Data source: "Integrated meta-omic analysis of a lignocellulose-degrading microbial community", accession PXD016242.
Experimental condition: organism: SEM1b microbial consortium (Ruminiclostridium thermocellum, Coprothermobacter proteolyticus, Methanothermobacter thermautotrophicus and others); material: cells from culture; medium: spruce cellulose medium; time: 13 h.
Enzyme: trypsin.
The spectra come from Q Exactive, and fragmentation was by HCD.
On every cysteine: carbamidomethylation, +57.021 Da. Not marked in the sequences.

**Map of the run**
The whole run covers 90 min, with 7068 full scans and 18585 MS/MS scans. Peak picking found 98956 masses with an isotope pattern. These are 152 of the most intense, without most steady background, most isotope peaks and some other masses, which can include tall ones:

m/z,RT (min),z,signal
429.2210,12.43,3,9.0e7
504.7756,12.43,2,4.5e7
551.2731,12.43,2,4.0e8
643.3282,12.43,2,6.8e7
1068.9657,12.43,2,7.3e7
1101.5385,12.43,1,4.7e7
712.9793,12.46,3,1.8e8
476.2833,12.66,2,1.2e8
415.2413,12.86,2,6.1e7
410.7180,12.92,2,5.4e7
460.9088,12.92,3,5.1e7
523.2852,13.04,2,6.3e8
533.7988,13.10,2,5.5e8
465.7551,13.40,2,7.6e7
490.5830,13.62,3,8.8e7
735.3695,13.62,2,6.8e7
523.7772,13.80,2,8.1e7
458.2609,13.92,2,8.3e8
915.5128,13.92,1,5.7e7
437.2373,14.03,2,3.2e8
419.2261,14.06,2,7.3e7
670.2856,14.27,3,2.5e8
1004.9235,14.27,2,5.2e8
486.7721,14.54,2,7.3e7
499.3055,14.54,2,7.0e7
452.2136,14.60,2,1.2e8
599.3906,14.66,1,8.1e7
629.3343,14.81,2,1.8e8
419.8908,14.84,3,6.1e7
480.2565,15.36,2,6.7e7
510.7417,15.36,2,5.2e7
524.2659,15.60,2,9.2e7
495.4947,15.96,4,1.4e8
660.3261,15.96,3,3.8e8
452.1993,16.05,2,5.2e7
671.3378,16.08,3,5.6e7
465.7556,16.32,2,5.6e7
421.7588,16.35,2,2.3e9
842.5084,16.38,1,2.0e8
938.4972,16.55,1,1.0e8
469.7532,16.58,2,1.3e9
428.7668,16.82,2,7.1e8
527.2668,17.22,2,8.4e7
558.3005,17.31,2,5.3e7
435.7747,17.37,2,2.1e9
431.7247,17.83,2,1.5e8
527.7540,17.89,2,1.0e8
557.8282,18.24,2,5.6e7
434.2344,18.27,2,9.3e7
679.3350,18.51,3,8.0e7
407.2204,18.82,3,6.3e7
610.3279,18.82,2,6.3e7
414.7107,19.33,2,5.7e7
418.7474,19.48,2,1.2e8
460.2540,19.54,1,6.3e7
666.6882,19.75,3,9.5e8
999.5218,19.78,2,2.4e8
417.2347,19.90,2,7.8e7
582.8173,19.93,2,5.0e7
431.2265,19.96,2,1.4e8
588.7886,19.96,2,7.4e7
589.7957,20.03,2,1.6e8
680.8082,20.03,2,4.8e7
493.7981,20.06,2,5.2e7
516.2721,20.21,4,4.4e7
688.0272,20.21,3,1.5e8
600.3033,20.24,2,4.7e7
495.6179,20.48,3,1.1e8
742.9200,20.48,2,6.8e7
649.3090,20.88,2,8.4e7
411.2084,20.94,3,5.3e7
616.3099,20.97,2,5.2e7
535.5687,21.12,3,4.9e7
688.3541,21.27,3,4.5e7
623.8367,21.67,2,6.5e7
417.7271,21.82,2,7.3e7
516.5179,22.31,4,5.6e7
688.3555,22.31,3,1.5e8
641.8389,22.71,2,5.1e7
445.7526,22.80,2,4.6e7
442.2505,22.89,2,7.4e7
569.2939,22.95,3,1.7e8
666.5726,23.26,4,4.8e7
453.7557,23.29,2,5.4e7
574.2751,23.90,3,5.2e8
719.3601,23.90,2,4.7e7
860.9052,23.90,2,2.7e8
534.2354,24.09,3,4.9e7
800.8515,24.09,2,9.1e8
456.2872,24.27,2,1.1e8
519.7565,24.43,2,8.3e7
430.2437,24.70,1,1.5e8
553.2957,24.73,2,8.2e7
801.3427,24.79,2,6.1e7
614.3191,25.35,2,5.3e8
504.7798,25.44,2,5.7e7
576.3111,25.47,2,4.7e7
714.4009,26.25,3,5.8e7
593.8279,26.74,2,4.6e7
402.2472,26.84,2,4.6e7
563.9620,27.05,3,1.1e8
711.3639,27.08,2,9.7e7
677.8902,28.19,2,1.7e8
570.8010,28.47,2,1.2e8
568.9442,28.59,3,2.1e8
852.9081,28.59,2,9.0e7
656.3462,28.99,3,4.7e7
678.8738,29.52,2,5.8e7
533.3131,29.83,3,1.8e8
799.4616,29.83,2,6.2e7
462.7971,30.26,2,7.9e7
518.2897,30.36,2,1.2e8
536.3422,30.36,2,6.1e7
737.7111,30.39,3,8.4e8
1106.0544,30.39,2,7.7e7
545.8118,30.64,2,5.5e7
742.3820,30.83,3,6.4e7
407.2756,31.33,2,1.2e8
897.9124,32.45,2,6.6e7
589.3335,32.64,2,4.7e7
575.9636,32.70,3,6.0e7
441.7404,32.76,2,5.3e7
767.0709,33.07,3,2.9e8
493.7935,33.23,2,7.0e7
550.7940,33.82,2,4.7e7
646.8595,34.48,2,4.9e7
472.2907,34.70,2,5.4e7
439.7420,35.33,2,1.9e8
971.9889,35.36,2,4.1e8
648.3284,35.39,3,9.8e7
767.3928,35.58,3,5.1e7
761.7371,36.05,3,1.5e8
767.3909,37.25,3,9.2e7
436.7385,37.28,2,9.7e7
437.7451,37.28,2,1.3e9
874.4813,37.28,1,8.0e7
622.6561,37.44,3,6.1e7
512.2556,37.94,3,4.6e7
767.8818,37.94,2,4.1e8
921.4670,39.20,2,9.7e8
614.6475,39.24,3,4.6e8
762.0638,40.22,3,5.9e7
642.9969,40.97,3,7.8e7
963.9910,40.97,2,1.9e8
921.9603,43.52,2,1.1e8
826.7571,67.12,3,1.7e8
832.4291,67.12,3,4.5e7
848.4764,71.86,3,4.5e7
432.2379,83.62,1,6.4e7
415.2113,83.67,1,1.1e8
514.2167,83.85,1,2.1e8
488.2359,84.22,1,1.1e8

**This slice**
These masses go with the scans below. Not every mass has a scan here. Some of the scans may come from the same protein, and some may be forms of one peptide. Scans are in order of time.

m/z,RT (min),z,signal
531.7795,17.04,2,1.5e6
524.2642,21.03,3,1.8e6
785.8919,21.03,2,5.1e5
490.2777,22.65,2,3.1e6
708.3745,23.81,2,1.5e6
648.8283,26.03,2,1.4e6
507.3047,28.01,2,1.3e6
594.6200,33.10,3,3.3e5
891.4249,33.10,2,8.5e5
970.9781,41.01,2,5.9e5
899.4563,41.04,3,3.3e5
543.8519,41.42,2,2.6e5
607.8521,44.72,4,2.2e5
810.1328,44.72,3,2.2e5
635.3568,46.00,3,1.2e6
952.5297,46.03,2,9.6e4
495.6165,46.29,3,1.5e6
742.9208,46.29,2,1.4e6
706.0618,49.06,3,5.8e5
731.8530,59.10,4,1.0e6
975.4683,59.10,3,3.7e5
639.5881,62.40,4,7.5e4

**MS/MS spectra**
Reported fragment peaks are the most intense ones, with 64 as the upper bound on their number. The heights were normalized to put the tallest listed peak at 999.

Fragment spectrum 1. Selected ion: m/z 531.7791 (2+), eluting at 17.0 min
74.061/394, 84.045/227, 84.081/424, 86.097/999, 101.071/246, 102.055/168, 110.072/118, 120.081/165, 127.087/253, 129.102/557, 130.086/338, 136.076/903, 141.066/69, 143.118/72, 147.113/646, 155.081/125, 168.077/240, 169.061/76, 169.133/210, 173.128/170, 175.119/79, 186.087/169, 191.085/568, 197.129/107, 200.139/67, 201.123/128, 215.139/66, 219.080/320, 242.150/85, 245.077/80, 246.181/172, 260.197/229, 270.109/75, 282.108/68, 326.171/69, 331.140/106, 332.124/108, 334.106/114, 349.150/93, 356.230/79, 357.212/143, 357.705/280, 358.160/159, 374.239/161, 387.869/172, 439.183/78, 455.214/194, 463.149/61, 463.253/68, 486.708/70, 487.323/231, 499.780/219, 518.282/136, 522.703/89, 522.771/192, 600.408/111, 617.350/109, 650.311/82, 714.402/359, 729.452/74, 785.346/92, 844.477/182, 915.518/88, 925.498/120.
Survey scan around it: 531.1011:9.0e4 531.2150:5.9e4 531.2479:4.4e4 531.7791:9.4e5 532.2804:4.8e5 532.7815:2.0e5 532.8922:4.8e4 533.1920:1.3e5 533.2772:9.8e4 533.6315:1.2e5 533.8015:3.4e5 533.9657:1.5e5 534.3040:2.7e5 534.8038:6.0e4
Suggested sequence: M(ox)ADEIIQVK (confidence 99%)
Source protein: non-specific protein-tyrosine kinase (Cthe_1363, A3DF66, Acetivibrio thermocellus)
Ions assigned: imm(E-H2O) = 84.045, imm(K-NH3) = 84.081, imm(L/I) = 86.097, imm(Q) = 101.071, imm(E) = 102.055, y(1)-H2O = 129.102, y(1)-NH3 = 130.086, y(1) = 147.113, b(2)-CH4SO = 155.081, a(2) = 191.085, b(2) = 219.080, y(2) = 246.181, b(3)-CH4SO = 270.109, b(3) = 334.106, y(3)-H2O = 356.230, y(3)-NH3 = 357.212, internal DEI = 358.160, y(3) = 374.239, b(4) = 463.149, y(4) = 487.323, p-CH4SO++ = 499.780, p-H2O++ = 522.771, y(5) = 600.408, y(6) = 729.452, y(7) = 844.477, y(8) = 915.518

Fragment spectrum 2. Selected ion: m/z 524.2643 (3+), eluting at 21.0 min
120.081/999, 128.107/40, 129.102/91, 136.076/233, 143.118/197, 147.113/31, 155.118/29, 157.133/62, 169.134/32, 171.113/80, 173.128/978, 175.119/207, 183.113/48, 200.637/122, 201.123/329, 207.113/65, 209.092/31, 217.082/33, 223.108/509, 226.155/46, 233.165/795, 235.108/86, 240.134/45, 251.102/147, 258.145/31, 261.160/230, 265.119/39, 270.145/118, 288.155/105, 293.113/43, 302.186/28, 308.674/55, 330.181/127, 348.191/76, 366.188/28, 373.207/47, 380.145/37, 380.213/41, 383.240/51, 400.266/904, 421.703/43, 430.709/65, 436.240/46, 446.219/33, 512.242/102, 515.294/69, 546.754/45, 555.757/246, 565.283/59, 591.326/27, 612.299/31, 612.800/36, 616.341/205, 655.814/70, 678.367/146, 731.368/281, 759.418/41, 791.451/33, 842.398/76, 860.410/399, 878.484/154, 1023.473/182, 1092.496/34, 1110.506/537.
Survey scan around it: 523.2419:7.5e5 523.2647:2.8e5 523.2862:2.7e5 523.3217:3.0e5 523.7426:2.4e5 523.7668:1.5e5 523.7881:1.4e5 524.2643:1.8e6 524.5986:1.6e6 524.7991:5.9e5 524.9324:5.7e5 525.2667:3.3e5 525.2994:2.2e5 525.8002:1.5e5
Suggested sequence: LFSISYEDTDPKR (confidence 99%)
Source protein: non-specific protein-tyrosine kinase (Cthe_1363, A3DF66, Acetivibrio thermocellus)
Ions assigned: imm(F) = 120.081, imm(Y) = 136.076, internal SI-CO = 173.128, y(1) = 175.119, internal SI-H2O = 183.113, y(3)++ = 200.637, internal SI = 201.123, internal FS-CO = 207.113, internal DT = 217.082, internal SY-CO = 223.108, internal PK = 226.155, a(2) = 233.165, internal FS = 235.108, internal SY = 251.102, b(2) = 261.160, internal YE-CO = 265.119, internal SIS-H2O = 270.145, internal SIS = 288.155, internal YE = 293.113, y(5)++ = 308.674, b(3)-H2O = 330.181, b(3) = 348.191, y(6)++ = 366.188, internal SYE = 380.145, y(3)-NH3 = 383.240, y(3) = 400.266, y(7)-H2O++ = 421.703, y(7)++ = 430.709, y(8)++ = 512.242, y(4) = 515.294, y(9)-H2O++ = 546.754, y(9)++ = 555.757, y(10)++ = 612.299, y(10)++ 13C = 612.800, y(5) = 616.341, y(11)++ = 655.814, y(6) = 731.368, y(7)-H2O = 842.398, y(7) = 860.410, y(8) = 1023.473, y(9)-H2O = 1092.496, y(9) = 1110.506

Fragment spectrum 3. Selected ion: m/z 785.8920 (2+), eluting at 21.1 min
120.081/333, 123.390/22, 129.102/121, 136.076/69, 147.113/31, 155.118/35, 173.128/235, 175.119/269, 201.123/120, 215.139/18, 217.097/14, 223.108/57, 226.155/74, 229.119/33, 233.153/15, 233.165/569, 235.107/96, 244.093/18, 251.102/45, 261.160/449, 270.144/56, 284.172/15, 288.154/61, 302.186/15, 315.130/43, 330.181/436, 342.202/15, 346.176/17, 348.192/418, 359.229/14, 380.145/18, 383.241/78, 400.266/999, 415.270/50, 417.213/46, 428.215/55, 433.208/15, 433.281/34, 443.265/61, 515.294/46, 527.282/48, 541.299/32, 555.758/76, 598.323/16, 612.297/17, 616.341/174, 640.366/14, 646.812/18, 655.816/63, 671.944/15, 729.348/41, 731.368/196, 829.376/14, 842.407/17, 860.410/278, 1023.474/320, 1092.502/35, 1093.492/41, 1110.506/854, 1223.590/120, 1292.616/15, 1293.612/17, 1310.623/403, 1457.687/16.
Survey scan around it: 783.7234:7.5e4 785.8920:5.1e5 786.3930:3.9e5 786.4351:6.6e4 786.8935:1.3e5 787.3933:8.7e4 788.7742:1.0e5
The same neutral mass as scan 2, in a different charge state and at about the same time. The peaks in common include that scan's y(5), y(6), y(7), y(8), y(9), y(9)++, y(10)++ and y(11)++.
Suggested sequence: LFSISYEDTDPKR (confidence 99%)
Source protein: non-specific protein-tyrosine kinase (Cthe_1363, A3DF66, Acetivibrio thermocellus)
Ions assigned: imm(F) = 120.081, imm(Y) = 136.076, internal SI-CO = 173.128, y(1) = 175.119, internal SI = 201.123, internal FS-H2O = 217.097, internal SY-CO = 223.108, internal PK = 226.155, a(2) = 233.165, internal FS = 235.107, internal SY = 251.102, b(2) = 261.160, internal SIS-H2O = 270.144, internal SIS = 288.154, b(3)-H2O = 330.181, b(3) = 348.192, internal SYE = 380.145, y(3)-NH3 = 383.241, y(3) = 400.266, b(4)-H2O = 443.265, y(4) = 515.294, y(9)++ = 555.758, y(10)++ = 612.297, y(5) = 616.341, y(11)-H2O++ = 646.812, y(11)++ = 655.816, y(12)++ = 729.348, y(6) = 731.368, y(7)-H2O = 842.407, y(7) = 860.410, y(8) = 1023.474, y(9)-H2O = 1092.502, y(9) = 1110.506, y(10) = 1223.590, y(11)-H2O = 1292.616, y(11)-H2O 13C = 1293.612, y(11) = 1310.623, y(12) = 1457.687

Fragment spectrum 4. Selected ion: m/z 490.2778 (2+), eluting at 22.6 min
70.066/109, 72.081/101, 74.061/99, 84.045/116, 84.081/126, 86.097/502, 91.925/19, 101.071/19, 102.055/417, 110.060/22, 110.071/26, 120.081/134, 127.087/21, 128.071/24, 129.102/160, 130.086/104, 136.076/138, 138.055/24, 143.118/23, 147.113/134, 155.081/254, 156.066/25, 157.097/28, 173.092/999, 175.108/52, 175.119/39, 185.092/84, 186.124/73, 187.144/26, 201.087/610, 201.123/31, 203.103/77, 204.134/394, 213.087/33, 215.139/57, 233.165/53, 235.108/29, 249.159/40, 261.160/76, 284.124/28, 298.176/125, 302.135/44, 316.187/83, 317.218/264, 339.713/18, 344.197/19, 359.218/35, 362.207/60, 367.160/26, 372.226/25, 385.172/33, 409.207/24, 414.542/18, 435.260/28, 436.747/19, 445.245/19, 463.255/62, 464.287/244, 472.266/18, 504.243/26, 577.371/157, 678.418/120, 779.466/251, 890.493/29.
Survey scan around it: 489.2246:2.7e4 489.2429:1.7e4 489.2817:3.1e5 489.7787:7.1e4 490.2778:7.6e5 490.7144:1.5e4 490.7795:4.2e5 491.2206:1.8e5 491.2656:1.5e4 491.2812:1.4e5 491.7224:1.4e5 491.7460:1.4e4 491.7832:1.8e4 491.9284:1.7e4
Suggested sequence: AETTLFLGK (confidence 99%)
Source protein: non-specific protein-tyrosine kinase (Cthe_1363, A3DF66, Acetivibrio thermocellus)
Ions assigned: imm(T) = 74.061, imm(E-H2O) = 84.045, imm(K-NH3) = 84.081, imm(L/I) = 86.097, imm(E) = 102.055, imm(F) = 120.081, y(1)-H2O = 129.102, y(1)-NH3 = 130.086, y(1) = 147.113, a(2) = 173.092, internal TT-CO = 175.108, internal TT-H2O = 185.092, y(2)-H2O = 186.124, internal TL-CO = 187.144, b(2) = 201.087, internal TT = 203.103, y(2) = 204.134, internal TL = 215.139, internal LF-CO = 233.165, internal LF = 261.160, b(3)-H2O = 284.124, internal TTL-H2O = 298.176, b(3) = 302.135, internal TTL = 316.187, y(3) = 317.218, y(6)++ = 339.713, internal TLF-H2O = 344.197, internal TLF = 362.207, b(4)-H2O = 385.172, internal TTLF = 463.255, y(4) = 464.287, y(5) = 577.371, y(6) = 678.418, y(7) = 779.466, y(8)-H2O = 890.493

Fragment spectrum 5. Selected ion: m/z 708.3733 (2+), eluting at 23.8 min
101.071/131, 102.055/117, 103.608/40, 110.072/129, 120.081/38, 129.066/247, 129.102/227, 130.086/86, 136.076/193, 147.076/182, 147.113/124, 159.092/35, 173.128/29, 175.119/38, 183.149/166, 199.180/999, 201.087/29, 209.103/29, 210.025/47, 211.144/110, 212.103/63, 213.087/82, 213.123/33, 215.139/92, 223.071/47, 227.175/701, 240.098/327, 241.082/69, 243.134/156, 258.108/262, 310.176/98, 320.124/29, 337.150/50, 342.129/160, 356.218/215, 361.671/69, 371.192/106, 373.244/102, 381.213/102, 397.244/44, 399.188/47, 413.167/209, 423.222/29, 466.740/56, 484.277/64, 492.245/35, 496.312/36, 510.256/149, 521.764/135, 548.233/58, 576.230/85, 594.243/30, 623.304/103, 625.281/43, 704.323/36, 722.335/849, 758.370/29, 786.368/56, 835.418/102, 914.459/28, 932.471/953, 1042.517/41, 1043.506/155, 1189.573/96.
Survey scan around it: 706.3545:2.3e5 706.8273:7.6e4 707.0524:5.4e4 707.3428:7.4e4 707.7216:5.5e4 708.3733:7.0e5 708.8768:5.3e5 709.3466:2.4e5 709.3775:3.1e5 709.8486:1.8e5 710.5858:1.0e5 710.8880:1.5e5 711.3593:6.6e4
Suggested sequence: LLEQPLPDEAYK (confidence 99%)
Source protein: DUF4190 domain-containing protein (Cthe_0317, A3DC76, Acetivibrio thermocellus)
Ions assigned: imm(Q) = 101.071, imm(E) = 102.055, y(1)-H2O = 129.102, y(1)-NH3 = 130.086, imm(Y) = 136.076, y(1) = 147.113, internal PL-CO = 183.149, a(2) = 199.180, internal EA = 201.087, internal PL = 211.144, internal PD = 213.087, internal LE-CO = 215.139, b(2) = 227.175, internal EQ-H2O = 240.098, internal LE = 243.134, internal EQ = 258.108, y(2) = 310.176, internal PDE = 342.129, b(3) = 356.218, y(6)++ = 361.671, internal LEQ = 371.192, y(3) = 381.213, internal PDEA = 413.167, internal PLPD = 423.222, y(8)++ = 466.740, b(4) = 484.277, y(4)-H2O = 492.245, y(4) = 510.256, y(9)-H2O++ = 521.764, internal PDEAY = 576.230, internal PLPDEA = 623.304, y(5) = 625.281, y(6)-H2O = 704.323, y(6) = 722.335, y(7) = 835.418, y(8)-H2O = 914.459, y(8) = 932.471, y(9)-H2O = 1042.517, y(9)-NH3 = 1043.506, y(10) = 1189.573

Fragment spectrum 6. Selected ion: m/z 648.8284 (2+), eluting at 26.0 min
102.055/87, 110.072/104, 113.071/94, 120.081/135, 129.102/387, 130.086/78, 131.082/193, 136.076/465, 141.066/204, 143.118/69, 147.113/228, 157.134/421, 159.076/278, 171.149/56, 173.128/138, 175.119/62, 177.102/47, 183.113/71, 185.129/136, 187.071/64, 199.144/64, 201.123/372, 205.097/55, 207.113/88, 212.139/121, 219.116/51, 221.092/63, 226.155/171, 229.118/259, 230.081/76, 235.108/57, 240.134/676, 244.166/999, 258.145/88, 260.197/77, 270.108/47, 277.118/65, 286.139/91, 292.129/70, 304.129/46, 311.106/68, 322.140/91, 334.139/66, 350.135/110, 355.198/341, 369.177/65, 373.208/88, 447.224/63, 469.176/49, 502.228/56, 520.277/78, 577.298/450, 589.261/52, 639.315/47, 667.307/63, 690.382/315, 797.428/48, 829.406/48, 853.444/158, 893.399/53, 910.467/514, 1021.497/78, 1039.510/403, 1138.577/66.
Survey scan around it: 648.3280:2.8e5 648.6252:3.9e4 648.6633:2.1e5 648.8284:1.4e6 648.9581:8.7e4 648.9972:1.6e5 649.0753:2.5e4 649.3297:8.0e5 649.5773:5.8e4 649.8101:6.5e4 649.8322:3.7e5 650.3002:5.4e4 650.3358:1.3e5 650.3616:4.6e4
Suggested sequence: GTVEGYIGFEPK (confidence 99%)
Source protein: dITP/XTP pyrophosphatase (Cthe_0189, A3DBV1, Acetivibrio thermocellus)
Ions assigned: imm(E) = 102.055, imm(F) = 120.081, y(1)-H2O = 129.102, y(1)-NH3 = 130.086, a(2) = 131.082, imm(Y) = 136.076, b(2)-H2O = 141.066, y(1) = 147.113, b(2) = 159.076, internal TV-CO = 173.128, internal GF-CO = 177.102, internal TV-H2O = 183.113, internal EG = 187.071, internal TV = 201.123, internal GF = 205.097, internal GY = 221.092, y(2)-H2O = 226.155, internal VE = 229.118, b(3)-H2O = 240.134, y(2) = 244.166, b(3) = 258.145, internal FE = 277.118, internal VEG = 286.139, internal GFE = 334.139, internal EGY = 350.135, y(3)-H2O = 355.198, b(4)-H2O = 369.177, y(3) = 373.208, y(8)-NH3++ = 447.224, y(4) = 520.277, y(5) = 577.298, b(6)-H2O = 589.261, y(6) = 690.382, y(7) = 853.444, y(8) = 910.467, y(9)-H2O = 1021.497, y(9) = 1039.510, y(10) = 1138.577

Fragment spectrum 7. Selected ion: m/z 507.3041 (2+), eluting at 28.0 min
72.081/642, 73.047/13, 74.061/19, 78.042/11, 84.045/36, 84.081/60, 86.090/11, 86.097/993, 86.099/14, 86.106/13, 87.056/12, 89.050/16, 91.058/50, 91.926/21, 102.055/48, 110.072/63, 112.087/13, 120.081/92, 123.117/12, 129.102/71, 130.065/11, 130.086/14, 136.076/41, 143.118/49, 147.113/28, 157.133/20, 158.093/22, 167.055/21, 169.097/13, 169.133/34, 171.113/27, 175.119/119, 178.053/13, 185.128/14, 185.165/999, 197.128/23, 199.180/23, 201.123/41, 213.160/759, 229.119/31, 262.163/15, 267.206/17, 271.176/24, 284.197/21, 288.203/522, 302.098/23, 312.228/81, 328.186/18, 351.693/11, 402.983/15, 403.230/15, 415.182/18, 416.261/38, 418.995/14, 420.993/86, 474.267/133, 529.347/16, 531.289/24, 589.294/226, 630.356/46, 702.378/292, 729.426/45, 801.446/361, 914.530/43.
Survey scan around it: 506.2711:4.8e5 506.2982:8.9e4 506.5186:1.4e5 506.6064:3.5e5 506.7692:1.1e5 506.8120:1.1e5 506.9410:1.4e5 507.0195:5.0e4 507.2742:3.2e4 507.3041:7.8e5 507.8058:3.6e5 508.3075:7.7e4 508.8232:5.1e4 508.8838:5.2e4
Suggested sequence: VLVIDADLR (confidence 99%)
Source protein: non-specific protein-tyrosine kinase (Cthe_1363, A3DF66, Acetivibrio thermocellus)
Ions assigned: imm(V) = 72.081, imm(L/I) = 86.097, imm(R-NH3) = 112.087, y(1)-NH3 = 158.093, y(1) = 175.119, a(2) = 185.165, internal ID-CO = 201.123, b(2) = 213.160, internal ID = 229.119, y(2)-NH3 = 271.176, y(2) = 288.203, internal DAD = 302.098, b(3) = 312.228, internal VID = 328.186, y(6)++ = 351.693, y(3) = 403.230, internal IDAD = 415.182, y(4) = 474.267, y(5) = 589.294, y(6) = 702.378, y(7) = 801.446, y(8) = 914.530

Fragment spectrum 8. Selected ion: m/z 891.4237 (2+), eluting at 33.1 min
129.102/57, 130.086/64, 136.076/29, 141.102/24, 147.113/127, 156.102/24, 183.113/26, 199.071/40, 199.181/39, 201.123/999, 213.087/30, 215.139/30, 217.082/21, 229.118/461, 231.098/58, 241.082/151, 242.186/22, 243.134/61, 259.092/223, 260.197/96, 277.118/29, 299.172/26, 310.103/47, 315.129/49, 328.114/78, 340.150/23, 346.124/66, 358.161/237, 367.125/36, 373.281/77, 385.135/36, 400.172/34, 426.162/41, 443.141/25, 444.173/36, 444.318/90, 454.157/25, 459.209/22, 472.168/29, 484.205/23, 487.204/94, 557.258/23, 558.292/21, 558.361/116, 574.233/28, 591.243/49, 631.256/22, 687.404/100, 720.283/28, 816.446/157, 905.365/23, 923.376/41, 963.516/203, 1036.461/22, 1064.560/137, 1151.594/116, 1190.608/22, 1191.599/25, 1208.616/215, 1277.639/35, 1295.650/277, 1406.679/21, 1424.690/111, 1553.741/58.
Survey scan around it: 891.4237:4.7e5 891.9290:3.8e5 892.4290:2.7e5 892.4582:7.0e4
Suggested sequence: DIEESGSTFEENALIK (confidence 99%)
Source protein: dITP/XTP pyrophosphatase (Cthe_0189, A3DBV1, Acetivibrio thermocellus)
Ions assigned: y(1)-H2O = 129.102, y(1)-NH3 = 130.086, y(1) = 147.113, internal ES-H2O = 199.071, a(2) = 201.123, internal IE-CO = 215.139, internal ES = 217.082, b(2) = 229.118, internal EE-CO = 231.098, internal EE-H2O = 241.082, y(2)-H2O = 242.186, internal IE = 243.134, internal EE = 259.092, y(2) = 260.197, internal FE = 277.118, internal NAL = 299.172, internal ENA = 315.129, internal EES-H2O = 328.114, b(3)-H2O = 340.150, internal EES = 346.124, b(3) = 358.161, y(3) = 373.281, internal EENA = 444.173, y(4) = 444.318, a(4) = 459.209, b(4) = 487.204, y(5) = 558.361, b(5) = 574.233, b(6) = 631.256, y(6) = 687.404, y(7) = 816.446, y(8) = 963.516, y(9) = 1064.560, y(10) = 1151.594, y(11)-H2O = 1190.608, y(11)-NH3 = 1191.599, y(11) = 1208.616, y(12)-H2O = 1277.639, y(12) = 1295.650, y(13)-H2O = 1406.679, y(13) = 1424.690, y(14) = 1553.741

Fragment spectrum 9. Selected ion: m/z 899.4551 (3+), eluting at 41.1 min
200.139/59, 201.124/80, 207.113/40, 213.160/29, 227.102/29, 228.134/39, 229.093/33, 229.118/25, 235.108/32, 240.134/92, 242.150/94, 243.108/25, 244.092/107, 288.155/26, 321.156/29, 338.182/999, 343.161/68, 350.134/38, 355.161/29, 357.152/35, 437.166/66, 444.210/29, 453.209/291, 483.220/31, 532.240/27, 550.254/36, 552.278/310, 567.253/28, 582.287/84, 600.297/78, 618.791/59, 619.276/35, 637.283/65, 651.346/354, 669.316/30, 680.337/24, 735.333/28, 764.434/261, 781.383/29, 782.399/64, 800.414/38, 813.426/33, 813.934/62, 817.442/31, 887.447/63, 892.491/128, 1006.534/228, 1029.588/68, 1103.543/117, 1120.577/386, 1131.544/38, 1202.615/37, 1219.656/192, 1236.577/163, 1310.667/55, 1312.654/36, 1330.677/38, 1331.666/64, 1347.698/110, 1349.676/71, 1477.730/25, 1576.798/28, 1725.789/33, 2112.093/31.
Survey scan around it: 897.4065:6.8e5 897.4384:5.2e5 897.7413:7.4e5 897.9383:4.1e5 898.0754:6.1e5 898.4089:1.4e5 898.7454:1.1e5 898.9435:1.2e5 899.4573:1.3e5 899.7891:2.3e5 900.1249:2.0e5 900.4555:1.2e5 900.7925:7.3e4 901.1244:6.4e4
Suggested sequence: EKDQVSLSFSDIQVNNQLVVDYR (confidence 99%)
Source protein: non-specific protein-tyrosine kinase (Cthe_1363, A3DF66, Acetivibrio thermocellus)
Ions assigned: internal QV-CO = 200.139, internal SL = 201.124, internal SF-CO = 207.113, internal LV = 213.160, internal QV = 228.134, internal NN = 229.093, internal DI = 229.118, internal SF = 235.108, b(2)-H2O = 240.134, internal IQ = 242.150, internal NQ = 243.108, internal DQ = 244.092, internal SLS = 288.155, y(2)-NH3 = 321.156, y(2) = 338.182, internal DQV = 343.161, internal FSD = 350.134, b(3)-H2O = 355.161, internal NNQ = 357.152, internal SFSD = 437.166, internal SDIQ = 444.210, y(3) = 453.209, b(4)-H2O = 483.220, y(4) = 552.278, b(5)-H2O = 582.287, b(5) = 600.297, b(11)++ = 618.791, y(5) = 651.346, b(6)-H2O = 669.316, y(6) = 764.434, b(7)-H2O = 782.399, b(7) = 800.414, b(8) = 887.447, y(7) = 892.491, y(8) = 1006.534, b(10)-H2O = 1103.543, y(9) = 1120.577, y(10)-NH3 = 1202.615, y(10) = 1219.656, b(11) = 1236.577, y(11)-NH3 = 1330.677, y(11) = 1347.698, b(13) = 1477.730, b(14) = 1576.798

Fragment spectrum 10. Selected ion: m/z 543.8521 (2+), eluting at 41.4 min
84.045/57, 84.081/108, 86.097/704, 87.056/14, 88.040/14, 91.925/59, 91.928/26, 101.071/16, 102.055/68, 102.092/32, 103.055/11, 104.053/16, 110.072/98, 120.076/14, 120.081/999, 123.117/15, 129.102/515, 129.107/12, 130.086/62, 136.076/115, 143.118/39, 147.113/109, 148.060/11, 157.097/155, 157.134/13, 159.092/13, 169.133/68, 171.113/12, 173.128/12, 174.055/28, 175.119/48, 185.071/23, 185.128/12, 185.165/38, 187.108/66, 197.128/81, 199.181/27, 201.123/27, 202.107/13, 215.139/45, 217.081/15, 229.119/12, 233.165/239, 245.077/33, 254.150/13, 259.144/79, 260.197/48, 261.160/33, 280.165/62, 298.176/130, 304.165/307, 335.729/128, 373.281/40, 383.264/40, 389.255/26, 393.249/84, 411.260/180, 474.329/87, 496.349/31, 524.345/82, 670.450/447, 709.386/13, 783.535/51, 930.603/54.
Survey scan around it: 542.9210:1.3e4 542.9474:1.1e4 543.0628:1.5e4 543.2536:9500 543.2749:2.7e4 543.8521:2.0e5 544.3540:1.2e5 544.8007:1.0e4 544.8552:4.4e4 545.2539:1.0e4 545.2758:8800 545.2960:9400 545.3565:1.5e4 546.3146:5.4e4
Suggested sequence: GVFIPVTLIK (confidence 99%)
Source protein: Large ribosomal subunit protein uL3 (rplC, B5Y987, Coprothermobacter proteolyticus)
Ions assigned: imm(K-NH3) = 84.081, imm(L/I) = 86.097, imm(F) = 120.081, a(2) = 129.102, y(1)-NH3 = 130.086, y(1) = 147.113, b(2) = 157.097, internal PV-CO = 169.133, internal VT-CO = 173.128, internal PV = 197.128, internal VT = 201.123, internal TL = 215.139, internal FI-CO = 233.165, y(2) = 260.197, internal FI = 261.160, internal PVT-H2O = 280.165, internal PVT = 298.176, b(3) = 304.165, y(6)++ = 335.729, y(3) = 373.281, y(7)-H2O++ = 383.264, internal IPVT = 411.260, y(4) = 474.329, internal PVTLI = 524.345, y(6) = 670.450, y(7) = 783.535, y(8) = 930.603

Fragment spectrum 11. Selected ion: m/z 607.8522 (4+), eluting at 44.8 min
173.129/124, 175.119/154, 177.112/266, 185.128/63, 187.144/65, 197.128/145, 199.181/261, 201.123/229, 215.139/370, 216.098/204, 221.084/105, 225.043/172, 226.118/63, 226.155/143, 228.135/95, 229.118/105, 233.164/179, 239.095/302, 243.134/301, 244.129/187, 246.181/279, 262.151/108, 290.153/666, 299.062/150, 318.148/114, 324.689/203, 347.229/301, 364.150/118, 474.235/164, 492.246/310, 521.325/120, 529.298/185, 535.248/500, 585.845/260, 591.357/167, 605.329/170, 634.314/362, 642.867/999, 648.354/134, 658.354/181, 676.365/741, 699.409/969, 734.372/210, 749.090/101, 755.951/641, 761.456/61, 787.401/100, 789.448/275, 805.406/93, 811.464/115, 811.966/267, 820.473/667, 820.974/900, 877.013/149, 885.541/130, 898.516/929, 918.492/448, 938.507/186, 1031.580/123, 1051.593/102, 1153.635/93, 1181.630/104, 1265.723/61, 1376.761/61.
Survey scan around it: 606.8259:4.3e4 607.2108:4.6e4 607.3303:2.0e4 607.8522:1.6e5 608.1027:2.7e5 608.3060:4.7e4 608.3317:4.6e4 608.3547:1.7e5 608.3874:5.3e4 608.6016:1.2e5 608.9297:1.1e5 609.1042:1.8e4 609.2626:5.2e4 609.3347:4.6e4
Suggested sequence: AIKDTFIELLNERPLSQITVK (confidence 99%)
Source protein: Regulatory protein TetR (Cthe_1478, A3DFH8, Acetivibrio thermocellus)
Ions assigned: internal LS-CO = 173.129, b(2) = 185.128, internal IT-CO = 187.144, internal IT-H2O = 197.128, internal LS = 201.123, internal IT = 215.139, internal SQ = 216.098, internal LN = 228.135, internal IE = 243.134, internal KD = 244.129, y(2) = 246.181, y(3) = 347.229, internal DTF = 364.150, internal KDTF = 492.246, y(9)++ = 521.325, b(5) = 529.298, y(10)++ = 585.845, y(11)++ = 642.867, b(6)-H2O = 658.354, b(6) = 676.365, y(12)++ = 699.409, y(13)++ = 755.951, a(7) = 761.456, b(7) = 789.448, y(14)-H2O++ = 811.464, y(14)-NH3++ = 811.966, y(14)++ = 820.473, y(14)++ 13C = 820.974, y(15)++ = 877.013, y(8) = 885.541, b(8) = 918.492, b(9) = 1031.580

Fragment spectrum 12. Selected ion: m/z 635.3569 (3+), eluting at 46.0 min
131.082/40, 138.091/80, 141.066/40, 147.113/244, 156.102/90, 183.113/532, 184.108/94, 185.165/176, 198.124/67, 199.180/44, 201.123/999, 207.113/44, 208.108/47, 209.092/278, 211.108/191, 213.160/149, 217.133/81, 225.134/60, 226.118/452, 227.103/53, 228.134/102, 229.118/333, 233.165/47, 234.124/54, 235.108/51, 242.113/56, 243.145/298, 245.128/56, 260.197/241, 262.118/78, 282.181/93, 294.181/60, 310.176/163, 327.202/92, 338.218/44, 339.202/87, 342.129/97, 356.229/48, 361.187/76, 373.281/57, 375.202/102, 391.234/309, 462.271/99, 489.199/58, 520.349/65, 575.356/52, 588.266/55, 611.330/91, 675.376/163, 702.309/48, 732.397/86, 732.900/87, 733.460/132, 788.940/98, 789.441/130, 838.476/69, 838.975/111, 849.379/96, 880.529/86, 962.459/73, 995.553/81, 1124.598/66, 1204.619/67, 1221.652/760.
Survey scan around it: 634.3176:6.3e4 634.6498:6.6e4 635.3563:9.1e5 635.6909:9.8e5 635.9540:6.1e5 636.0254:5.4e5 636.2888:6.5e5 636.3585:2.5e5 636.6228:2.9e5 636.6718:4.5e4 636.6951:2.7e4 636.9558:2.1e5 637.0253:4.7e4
Suggested sequence: EVVLNKPEDFVNFIIK (confidence 99%)
Source protein: DUF4190 domain-containing protein (Cthe_0317, A3DC76, Acetivibrio thermocellus)
Ions assigned: y(1) = 147.113, internal VL-CO = 185.165, a(2) = 201.123, internal PE-H2O = 209.092, b(2)-H2O = 211.108, internal VL = 213.160, internal PE = 227.103, internal LN = 228.134, b(2) = 229.118, internal NF-CO = 234.124, internal NK = 243.145, y(2) = 260.197, internal NF = 262.118, b(3)-H2O = 310.176, internal VLN = 327.202, internal PED = 342.129, internal LNK = 356.229, internal FVN = 361.187, y(3) = 373.281, internal NFI = 375.202, internal PEDF = 489.199, y(4) = 520.349, internal PEDFV = 588.266, y(10)++ = 611.330, y(11)++ = 675.376, internal PEDFVN = 702.309, y(12)++ = 732.397, y(12)++ 13C = 732.900, y(6) = 733.460, y(13)++ = 788.940, y(13)++ 13C = 789.441, y(14)++ = 838.476, y(14)++ 13C = 838.975, y(7) = 880.529, y(8) = 995.553, y(9) = 1124.598, y(10)-NH3 = 1204.619, y(10) = 1221.652

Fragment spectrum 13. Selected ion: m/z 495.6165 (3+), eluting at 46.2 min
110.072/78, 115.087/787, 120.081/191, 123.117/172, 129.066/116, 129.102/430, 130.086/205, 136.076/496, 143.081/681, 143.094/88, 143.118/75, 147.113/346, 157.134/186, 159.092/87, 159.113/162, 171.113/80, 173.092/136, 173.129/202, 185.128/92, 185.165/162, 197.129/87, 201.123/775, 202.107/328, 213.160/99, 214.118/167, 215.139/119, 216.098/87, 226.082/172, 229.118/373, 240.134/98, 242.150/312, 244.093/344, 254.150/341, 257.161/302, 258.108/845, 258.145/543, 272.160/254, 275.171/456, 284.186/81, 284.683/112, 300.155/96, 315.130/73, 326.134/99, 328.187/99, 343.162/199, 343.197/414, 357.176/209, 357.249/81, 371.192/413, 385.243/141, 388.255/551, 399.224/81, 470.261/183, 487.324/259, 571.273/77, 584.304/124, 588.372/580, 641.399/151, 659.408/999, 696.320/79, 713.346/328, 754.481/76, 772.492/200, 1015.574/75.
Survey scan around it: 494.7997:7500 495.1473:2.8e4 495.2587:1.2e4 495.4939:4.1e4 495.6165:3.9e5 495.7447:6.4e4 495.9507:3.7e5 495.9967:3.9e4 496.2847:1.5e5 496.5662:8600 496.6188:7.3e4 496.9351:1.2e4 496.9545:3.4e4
Suggested sequence: AADIVNELATVIQK (confidence 99%)
Source protein: non-specific protein-tyrosine kinase (Cthe_1363, A3DF66, Acetivibrio thermocellus)
Ions assigned: a(2) = 115.087, y(1)-H2O = 129.102, y(1)-NH3 = 130.086, b(2) = 143.081, y(1) = 147.113, internal LA-CO = 157.134, internal AT = 173.092, internal TV-CO = 173.129, internal LA = 185.128, internal IV-CO = 185.165, internal TV = 201.123, internal IV = 213.160, internal VN = 214.118, internal NE-CO = 216.098, internal NE-H2O = 226.082, internal DI = 229.118, internal IQ = 242.150, internal NE = 244.093, internal ATV-H2O = 254.150, y(2)-H2O = 257.161, b(3) = 258.108, y(2)-NH3 = 258.145, internal ATV = 272.160, y(2) = 275.171, internal ADI = 300.155, internal DIV = 328.187, internal VNE = 343.162, a(4) = 343.197, internal NEL = 357.176, b(4) = 371.192, internal LATV = 385.243, y(3) = 388.255, internal ADIV = 399.224, b(5) = 470.261, y(4) = 487.324, b(6) = 584.304, y(5) = 588.372, y(6)-H2O = 641.399, y(6) = 659.408, b(7)-NH3 = 696.320, b(7) = 713.346, y(7)-H2O = 754.481, y(7) = 772.492, y(9) = 1015.574

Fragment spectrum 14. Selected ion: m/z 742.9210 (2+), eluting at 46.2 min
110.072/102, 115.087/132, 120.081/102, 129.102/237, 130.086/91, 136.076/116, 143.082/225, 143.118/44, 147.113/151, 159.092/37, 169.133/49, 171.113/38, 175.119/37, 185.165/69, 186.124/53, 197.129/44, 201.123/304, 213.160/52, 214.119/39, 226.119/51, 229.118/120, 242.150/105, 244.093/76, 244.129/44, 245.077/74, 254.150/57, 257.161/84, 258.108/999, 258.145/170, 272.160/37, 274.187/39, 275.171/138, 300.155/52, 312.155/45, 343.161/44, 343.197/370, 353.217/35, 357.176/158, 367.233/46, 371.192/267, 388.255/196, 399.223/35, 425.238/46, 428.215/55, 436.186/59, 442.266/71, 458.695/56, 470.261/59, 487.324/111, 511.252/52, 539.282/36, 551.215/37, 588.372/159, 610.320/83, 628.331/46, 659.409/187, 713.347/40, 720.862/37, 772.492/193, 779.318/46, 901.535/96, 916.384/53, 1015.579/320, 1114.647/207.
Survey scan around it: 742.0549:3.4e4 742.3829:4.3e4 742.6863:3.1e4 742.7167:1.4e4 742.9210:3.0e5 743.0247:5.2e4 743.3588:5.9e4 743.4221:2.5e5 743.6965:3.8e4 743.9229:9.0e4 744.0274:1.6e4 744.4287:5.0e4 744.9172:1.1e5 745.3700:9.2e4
The same neutral mass as scan 13, at another charge and at about the same time. Recurring here: that scan's y(1), y(2), y(3), y(4), y(5), y(6), y(7) and y(9).
Suggested sequence: AADIVNELATVIQK (confidence 99%)
Source protein: non-specific protein-tyrosine kinase (Cthe_1363, A3DF66, Acetivibrio thermocellus)
Ions assigned: a(2) = 115.087, y(1)-H2O = 129.102, y(1)-NH3 = 130.086, b(2) = 143.082, y(1) = 147.113, internal IV-CO = 185.165, internal VN-CO = 186.124, internal TV = 201.123, internal IV = 213.160, internal VN = 214.119, internal DI = 229.118, internal IQ = 242.150, internal NE = 244.093, internal ATV-H2O = 254.150, y(2)-H2O = 257.161, b(3) = 258.108, y(2)-NH3 = 258.145, internal ATV = 272.160, y(2) = 275.171, internal ADI = 300.155, internal VNE = 343.161, a(4) = 343.197, internal NEL = 357.176, b(4) = 371.192, y(3) = 388.255, internal ADIV = 399.223, internal NELA = 428.215, y(8)-H2O++ = 442.266, b(5) = 470.261, y(4) = 487.324, y(5) = 588.372, y(6) = 659.409, b(7) = 713.347, y(7) = 772.492, y(8) = 901.535, y(9) = 1015.579, y(10) = 1114.647

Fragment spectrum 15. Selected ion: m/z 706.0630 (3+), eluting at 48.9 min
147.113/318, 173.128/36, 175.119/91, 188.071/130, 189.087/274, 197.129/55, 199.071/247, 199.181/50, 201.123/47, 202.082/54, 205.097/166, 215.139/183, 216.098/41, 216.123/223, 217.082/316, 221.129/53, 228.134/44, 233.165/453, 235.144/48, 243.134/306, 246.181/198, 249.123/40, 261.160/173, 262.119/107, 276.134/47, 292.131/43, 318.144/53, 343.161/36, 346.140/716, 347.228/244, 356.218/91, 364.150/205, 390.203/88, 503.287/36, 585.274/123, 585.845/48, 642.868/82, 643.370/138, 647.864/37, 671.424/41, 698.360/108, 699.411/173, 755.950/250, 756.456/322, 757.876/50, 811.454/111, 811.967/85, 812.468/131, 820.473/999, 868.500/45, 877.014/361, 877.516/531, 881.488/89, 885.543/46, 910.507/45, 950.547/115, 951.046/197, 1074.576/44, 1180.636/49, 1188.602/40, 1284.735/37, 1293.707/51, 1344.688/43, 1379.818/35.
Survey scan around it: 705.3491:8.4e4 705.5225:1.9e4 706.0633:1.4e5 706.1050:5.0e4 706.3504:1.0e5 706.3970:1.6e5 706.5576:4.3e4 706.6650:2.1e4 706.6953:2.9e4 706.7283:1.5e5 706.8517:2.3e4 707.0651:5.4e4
Relative to scan 11, this peptide measures about 312.21 Da lighter. The peaks in common include that scan's y(3), y(8), y(10)++, y(11)++, y(12)++, y(13)++, y(14)++ and y(15)++. Moved by the same mass: that scan's b(5) to 217.082 (b(2) here), b(6) to 364.150 (b(3) here).
Suggested sequence: DTFIELLNERPLSQITVK (confidence 99%)
Source protein: Regulatory protein TetR (Cthe_1478, A3DFH8, Acetivibrio thermocellus)
Ions assigned: y(1) = 147.113, internal LS-CO = 173.128, a(2) = 189.087, internal IT-H2O = 197.129, b(2)-H2O = 199.071, internal LS = 201.123, internal IT = 215.139, internal SQ = 216.098, b(2) = 217.082, internal TF-CO = 221.129, internal LN = 228.134, internal FI-CO = 233.165, internal IE = 243.134, y(2) = 246.181, internal TF = 249.123, internal FI = 261.160, b(3)-H2O = 346.140, y(3) = 347.228, internal IEL = 356.218, b(3) = 364.150, internal FIE = 390.203, internal FIEL = 503.287, y(10)++ = 585.845, y(11)++ = 642.868, y(12)++ = 699.411, y(13)++ = 755.950, y(13)++ 13C = 756.456, y(14)-NH3++ = 811.967, y(14)-NH3++ 13C = 812.468, y(14)++ = 820.473, y(15)++ = 877.014, y(15)++ 13C = 877.516, y(8) = 885.543, y(16)++ = 950.547, y(16)++ 13C = 951.046, y(11) = 1284.735

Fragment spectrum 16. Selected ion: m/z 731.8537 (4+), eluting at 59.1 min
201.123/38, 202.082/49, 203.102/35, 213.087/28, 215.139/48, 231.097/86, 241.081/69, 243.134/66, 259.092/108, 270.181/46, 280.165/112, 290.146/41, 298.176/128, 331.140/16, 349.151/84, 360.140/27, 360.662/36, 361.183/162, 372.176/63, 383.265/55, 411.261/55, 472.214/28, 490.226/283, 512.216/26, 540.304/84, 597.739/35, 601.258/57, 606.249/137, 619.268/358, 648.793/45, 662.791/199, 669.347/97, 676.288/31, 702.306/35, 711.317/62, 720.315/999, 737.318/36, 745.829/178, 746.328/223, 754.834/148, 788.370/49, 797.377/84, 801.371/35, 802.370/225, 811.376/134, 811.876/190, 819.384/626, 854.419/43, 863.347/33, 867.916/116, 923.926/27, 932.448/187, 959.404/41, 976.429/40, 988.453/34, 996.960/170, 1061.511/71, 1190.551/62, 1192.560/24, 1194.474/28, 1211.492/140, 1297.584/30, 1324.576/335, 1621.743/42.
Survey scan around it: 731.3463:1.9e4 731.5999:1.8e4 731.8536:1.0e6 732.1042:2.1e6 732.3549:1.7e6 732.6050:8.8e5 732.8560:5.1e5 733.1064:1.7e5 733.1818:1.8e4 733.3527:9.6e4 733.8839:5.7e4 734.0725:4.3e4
Suggested sequence: NSFYYHFHDIPSLIEEIVTEEADR (confidence 99%)
Source protein: Regulatory protein TetR (Cthe_1478, A3DFH8, Acetivibrio thermocellus)
Ions assigned: internal SL = 201.123, b(2) = 202.082, internal TE-CO = 203.102, internal TE-H2O = 213.087, internal IE-CO = 215.139, internal TE = 231.097, internal EE-H2O = 241.081, internal IE = 243.134, internal EE = 259.092, internal IPS-H2O = 280.165, y(2) = 290.146, internal IPS = 298.176, b(3)-H2O = 331.140, b(3) = 349.151, internal TEE = 360.140, y(6)++ = 360.662, y(3) = 361.183, internal IEE = 372.176, internal IPSL = 411.261, y(4)-H2O = 472.214, y(4) = 490.226, b(4) = 512.216, internal PSLIE = 540.304, b(9)-NH3++ = 597.739, y(5)-H2O = 601.258, b(9)++ = 606.249, y(5) = 619.268, b(10)++ = 662.791, internal PSLIEE = 669.347, y(6)-H2O = 702.306, b(11)++ = 711.317, y(6) = 720.315, b(12)-H2O++ = 745.829, b(12)-H2O++ 13C = 746.328, b(12)++ = 754.834, y(7)-H2O = 801.371, b(13)++ = 811.376, b(13)++ 13C = 811.876, y(7) = 819.384, b(14)++ = 867.916, b(15)-NH3++ = 923.926, b(7) = 959.404, b(16)-NH3++ = 988.453, b(16)++ = 996.960, y(9) = 1061.511, y(10) = 1190.551, b(9)-NH3 = 1194.474, b(9) = 1211.492, b(10) = 1324.576, b(13) = 1621.743

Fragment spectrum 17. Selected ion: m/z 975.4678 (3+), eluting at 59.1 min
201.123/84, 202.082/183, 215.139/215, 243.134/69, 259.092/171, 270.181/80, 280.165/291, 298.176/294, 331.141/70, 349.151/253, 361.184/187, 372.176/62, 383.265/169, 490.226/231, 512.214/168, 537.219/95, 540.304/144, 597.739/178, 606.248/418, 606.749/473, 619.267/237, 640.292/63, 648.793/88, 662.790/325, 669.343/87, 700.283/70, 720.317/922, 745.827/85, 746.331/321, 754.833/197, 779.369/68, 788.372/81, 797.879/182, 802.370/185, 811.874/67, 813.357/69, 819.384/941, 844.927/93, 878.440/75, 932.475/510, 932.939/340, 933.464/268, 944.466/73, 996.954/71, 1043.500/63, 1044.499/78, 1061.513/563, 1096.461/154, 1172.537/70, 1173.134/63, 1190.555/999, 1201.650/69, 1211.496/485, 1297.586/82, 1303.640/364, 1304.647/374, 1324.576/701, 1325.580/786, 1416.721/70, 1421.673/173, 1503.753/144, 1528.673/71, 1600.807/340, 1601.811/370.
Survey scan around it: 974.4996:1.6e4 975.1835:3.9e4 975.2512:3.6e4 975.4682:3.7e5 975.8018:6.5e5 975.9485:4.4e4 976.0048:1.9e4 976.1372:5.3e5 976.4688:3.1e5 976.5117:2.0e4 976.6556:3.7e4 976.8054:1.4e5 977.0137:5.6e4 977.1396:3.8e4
Same neutral mass as scan 16, at another charge and at about the same time. Shared peaks include that scan's b(16)++, y(3), y(4), y(5), y(6), y(7), y(9) and y(10).
Suggested sequence: NSFYYHFHDIPSLIEEIVTEEADR (confidence 99%)
Source protein: Regulatory protein TetR (Cthe_1478, A3DFH8, Acetivibrio thermocellus)
Ions assigned: internal SL = 201.123, b(2) = 202.082, internal IE-CO = 215.139, internal IE = 243.134, internal EE = 259.092, internal IPS-H2O = 280.165, internal IPS = 298.176, b(3)-H2O = 331.141, b(3) = 349.151, y(3) = 361.184, internal IEE = 372.176, y(4) = 490.226, b(4) = 512.214, internal HFHD = 537.219, internal PSLIE = 540.304, b(9)-NH3++ = 597.739, b(9)++ = 606.248, b(9)++ 13C = 606.749, y(5) = 619.267, b(10)++ = 662.790, internal PSLIEE = 669.343, y(6) = 720.317, b(12)-H2O++ = 745.827, b(12)++ = 754.833, y(7) = 819.384, y(8) = 932.475, b(16)++ = 996.954, y(9)-H2O = 1043.500, y(9)-H2O 13C = 1044.499, y(9) = 1061.513, b(8) = 1096.461, y(10)-H2O = 1172.537, y(10) = 1190.555, b(9) = 1211.496, y(11) = 1303.640, y(11) 13C = 1304.647, b(10) = 1324.576, b(10) 13C = 1325.580, y(12) = 1416.721, y(13) = 1503.753, y(14) = 1600.807, y(14) 13C = 1601.811

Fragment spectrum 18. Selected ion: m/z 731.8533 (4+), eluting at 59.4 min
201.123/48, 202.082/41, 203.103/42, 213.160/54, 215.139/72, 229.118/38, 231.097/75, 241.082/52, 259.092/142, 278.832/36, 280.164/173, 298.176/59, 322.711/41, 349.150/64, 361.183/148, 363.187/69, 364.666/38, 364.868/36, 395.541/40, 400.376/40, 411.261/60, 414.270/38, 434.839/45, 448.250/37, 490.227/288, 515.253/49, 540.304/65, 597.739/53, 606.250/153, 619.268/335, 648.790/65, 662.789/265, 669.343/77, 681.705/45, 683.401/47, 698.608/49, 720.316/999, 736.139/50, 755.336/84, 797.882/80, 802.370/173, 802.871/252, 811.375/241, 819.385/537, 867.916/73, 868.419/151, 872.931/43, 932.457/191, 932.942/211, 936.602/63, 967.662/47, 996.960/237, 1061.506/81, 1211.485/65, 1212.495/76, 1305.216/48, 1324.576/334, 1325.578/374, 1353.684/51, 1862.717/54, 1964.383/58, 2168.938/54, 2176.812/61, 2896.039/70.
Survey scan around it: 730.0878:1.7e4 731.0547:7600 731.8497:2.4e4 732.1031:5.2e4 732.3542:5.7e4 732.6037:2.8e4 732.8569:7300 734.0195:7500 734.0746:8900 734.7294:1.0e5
The same precursor as scan 16 and at about the same time. Recurring here: scan 16's b(14)++, b(16)++, y(3), y(4), y(5), y(6), y(7) and y(9).
Suggested sequence: NSFYYHFHDIPSLIEEIVTEEADR (confidence 99%)
Source protein: Regulatory protein TetR (Cthe_1478, A3DFH8, Acetivibrio thermocellus)
Ions assigned: internal SL = 201.123, b(2) = 202.082, internal TE-CO = 203.103, internal IV = 213.160, internal DI = 229.118, internal TE = 231.097, internal EE-H2O = 241.082, internal EE = 259.092, internal IPS-H2O = 280.164, internal IPS = 298.176, b(3) = 349.150, y(3) = 361.183, internal IPSL = 411.261, y(4) = 490.227, internal PSLIE = 540.304, b(9)-NH3++ = 597.739, b(9)++ = 606.250, y(5) = 619.268, b(10)++ = 662.789, internal PSLIEE = 669.343, y(6) = 720.316, b(13)++ = 811.375, y(7) = 819.385, b(14)++ = 867.916, b(14)++ 13C = 868.419, b(16)++ = 996.960, y(9) = 1061.506, b(9) = 1211.485, b(9) 13C = 1212.495, b(10) = 1324.576, b(10) 13C = 1325.578

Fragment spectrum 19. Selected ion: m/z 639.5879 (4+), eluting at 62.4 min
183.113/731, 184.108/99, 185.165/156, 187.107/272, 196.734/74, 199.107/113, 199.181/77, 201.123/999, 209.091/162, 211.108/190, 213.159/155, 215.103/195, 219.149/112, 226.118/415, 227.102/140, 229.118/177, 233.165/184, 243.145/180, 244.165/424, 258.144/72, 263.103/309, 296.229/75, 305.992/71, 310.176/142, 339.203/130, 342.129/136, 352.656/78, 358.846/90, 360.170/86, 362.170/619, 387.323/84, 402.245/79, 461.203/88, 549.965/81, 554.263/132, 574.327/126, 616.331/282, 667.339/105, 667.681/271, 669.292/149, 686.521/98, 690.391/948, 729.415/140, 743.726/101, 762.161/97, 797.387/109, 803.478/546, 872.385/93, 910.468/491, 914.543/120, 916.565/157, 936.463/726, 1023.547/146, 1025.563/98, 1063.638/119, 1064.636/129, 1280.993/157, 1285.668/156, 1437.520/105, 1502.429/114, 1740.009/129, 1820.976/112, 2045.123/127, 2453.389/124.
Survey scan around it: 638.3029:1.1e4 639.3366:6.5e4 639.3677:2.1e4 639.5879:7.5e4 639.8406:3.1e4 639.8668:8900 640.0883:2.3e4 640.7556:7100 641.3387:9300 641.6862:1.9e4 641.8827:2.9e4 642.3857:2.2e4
Suggested sequence: EVVLNKPEDFVNFIIKDFMEK selected as M+1 (confidence 85%) or none of these (confidence 15%)
Source protein: DUF4190 domain-containing protein (Cthe_0317, A3DC76, Acetivibrio thermocellus)
Ions assigned: a(2) = 201.123, b(2)-H2O = 211.108, b(2) = 229.118, y(2)-H2O = 258.144, b(3)-H2O = 310.176, internal PED = 342.129, internal DFV = 362.170, y(4) = 554.263, y(16)+++ = 667.339, y(5) = 669.292, y(6) = 797.387, y(7) = 910.468, y(15)++ = 936.463, y(8) = 1023.547

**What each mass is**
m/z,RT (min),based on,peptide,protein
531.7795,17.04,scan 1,M(ox)ADEIIQVK,non-specific protein-tyrosine kinase (A3DF66)
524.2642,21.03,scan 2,LFSISYEDTDPKR,non-specific protein-tyrosine kinase (A3DF66)
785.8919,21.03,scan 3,LFSISYEDTDPKR,non-specific protein-tyrosine kinase (A3DF66)
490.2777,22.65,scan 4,AETTLFLGK,non-specific protein-tyrosine kinase (A3DF66)
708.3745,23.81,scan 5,LLEQPLPDEAYK,DUF4190 domain-containing protein (A3DC76)
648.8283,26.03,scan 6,GTVEGYIGFEPK,dITP/XTP pyrophosphatase (A3DBV1)
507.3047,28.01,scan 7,VLVIDADLR,non-specific protein-tyrosine kinase (A3DF66)
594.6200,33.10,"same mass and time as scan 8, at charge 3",DIEESGSTFEENALIK,dITP/XTP pyrophosphatase (A3DBV1)
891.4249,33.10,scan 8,DIEESGSTFEENALIK,dITP/XTP pyrophosphatase (A3DBV1)
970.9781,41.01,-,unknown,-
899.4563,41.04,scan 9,EKDQVSLSFSDIQVNNQLVVDYR,non-specific protein-tyrosine kinase (A3DF66)
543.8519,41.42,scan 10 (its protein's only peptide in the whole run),GVFIPVTLIK,rplC (rests on one peptide)
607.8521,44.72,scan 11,AIKDTFIELLNERPLSQITVK,Regulatory protein TetR (A3DFH8)
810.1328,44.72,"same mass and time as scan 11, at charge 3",AIKDTFIELLNERPLSQITVK,Regulatory protein TetR (A3DFH8)
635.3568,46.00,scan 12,EVVLNKPEDFVNFIIK,DUF4190 domain-containing protein (A3DC76)
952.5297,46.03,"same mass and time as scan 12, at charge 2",EVVLNKPEDFVNFIIK,DUF4190 domain-containing protein (A3DC76)
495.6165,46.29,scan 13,AADIVNELATVIQK,non-specific protein-tyrosine kinase (A3DF66)
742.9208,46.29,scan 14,AADIVNELATVIQK,non-specific protein-tyrosine kinase (A3DF66)
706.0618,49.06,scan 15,DTFIELLNERPLSQITVK,Regulatory protein TetR (A3DFH8)
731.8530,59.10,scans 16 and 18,NSFYYHFHDIPSLIEEIVTEEADR,Regulatory protein TetR (A3DFH8)
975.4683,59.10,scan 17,NSFYYHFHDIPSLIEEIVTEEADR,Regulatory protein TetR (A3DFH8)
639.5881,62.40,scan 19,EVVLNKPEDFVNFIIKDFMEK selected as M+1,DUF4190 domain-containing protein (A3DC76)

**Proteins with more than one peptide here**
- Scans 1, 2, 3, 4, 7, 9, 13 and 14: 6 peptides of non-specific protein-tyrosine kinase (Cthe_1363, A3DF66, Acetivibrio thermocellus). These scans cover residues 50-81, 118-153 and 308-316 of its 464 residues.
- Scans 5, 12 and 19: 3 peptides of DUF4190 domain-containing protein (Cthe_0317, A3DC76, Acetivibrio thermocellus). These scans cover residues 7-27 and 106-117 of its 223 residues.
- Scans 6 and 8: 2 peptides of dITP/XTP pyrophosphatase (Cthe_0189, A3DBV1, Acetivibrio thermocellus). These scans cover residues 39-54 and 137-148 of its 199 residues.
- Scans 11, 15, 16, 17 and 18: 3 peptides of Regulatory protein TetR (Cthe_1478, A3DFH8, Acetivibrio thermocellus). These scans cover residues 8-28 and 39-62 of its 186 residues.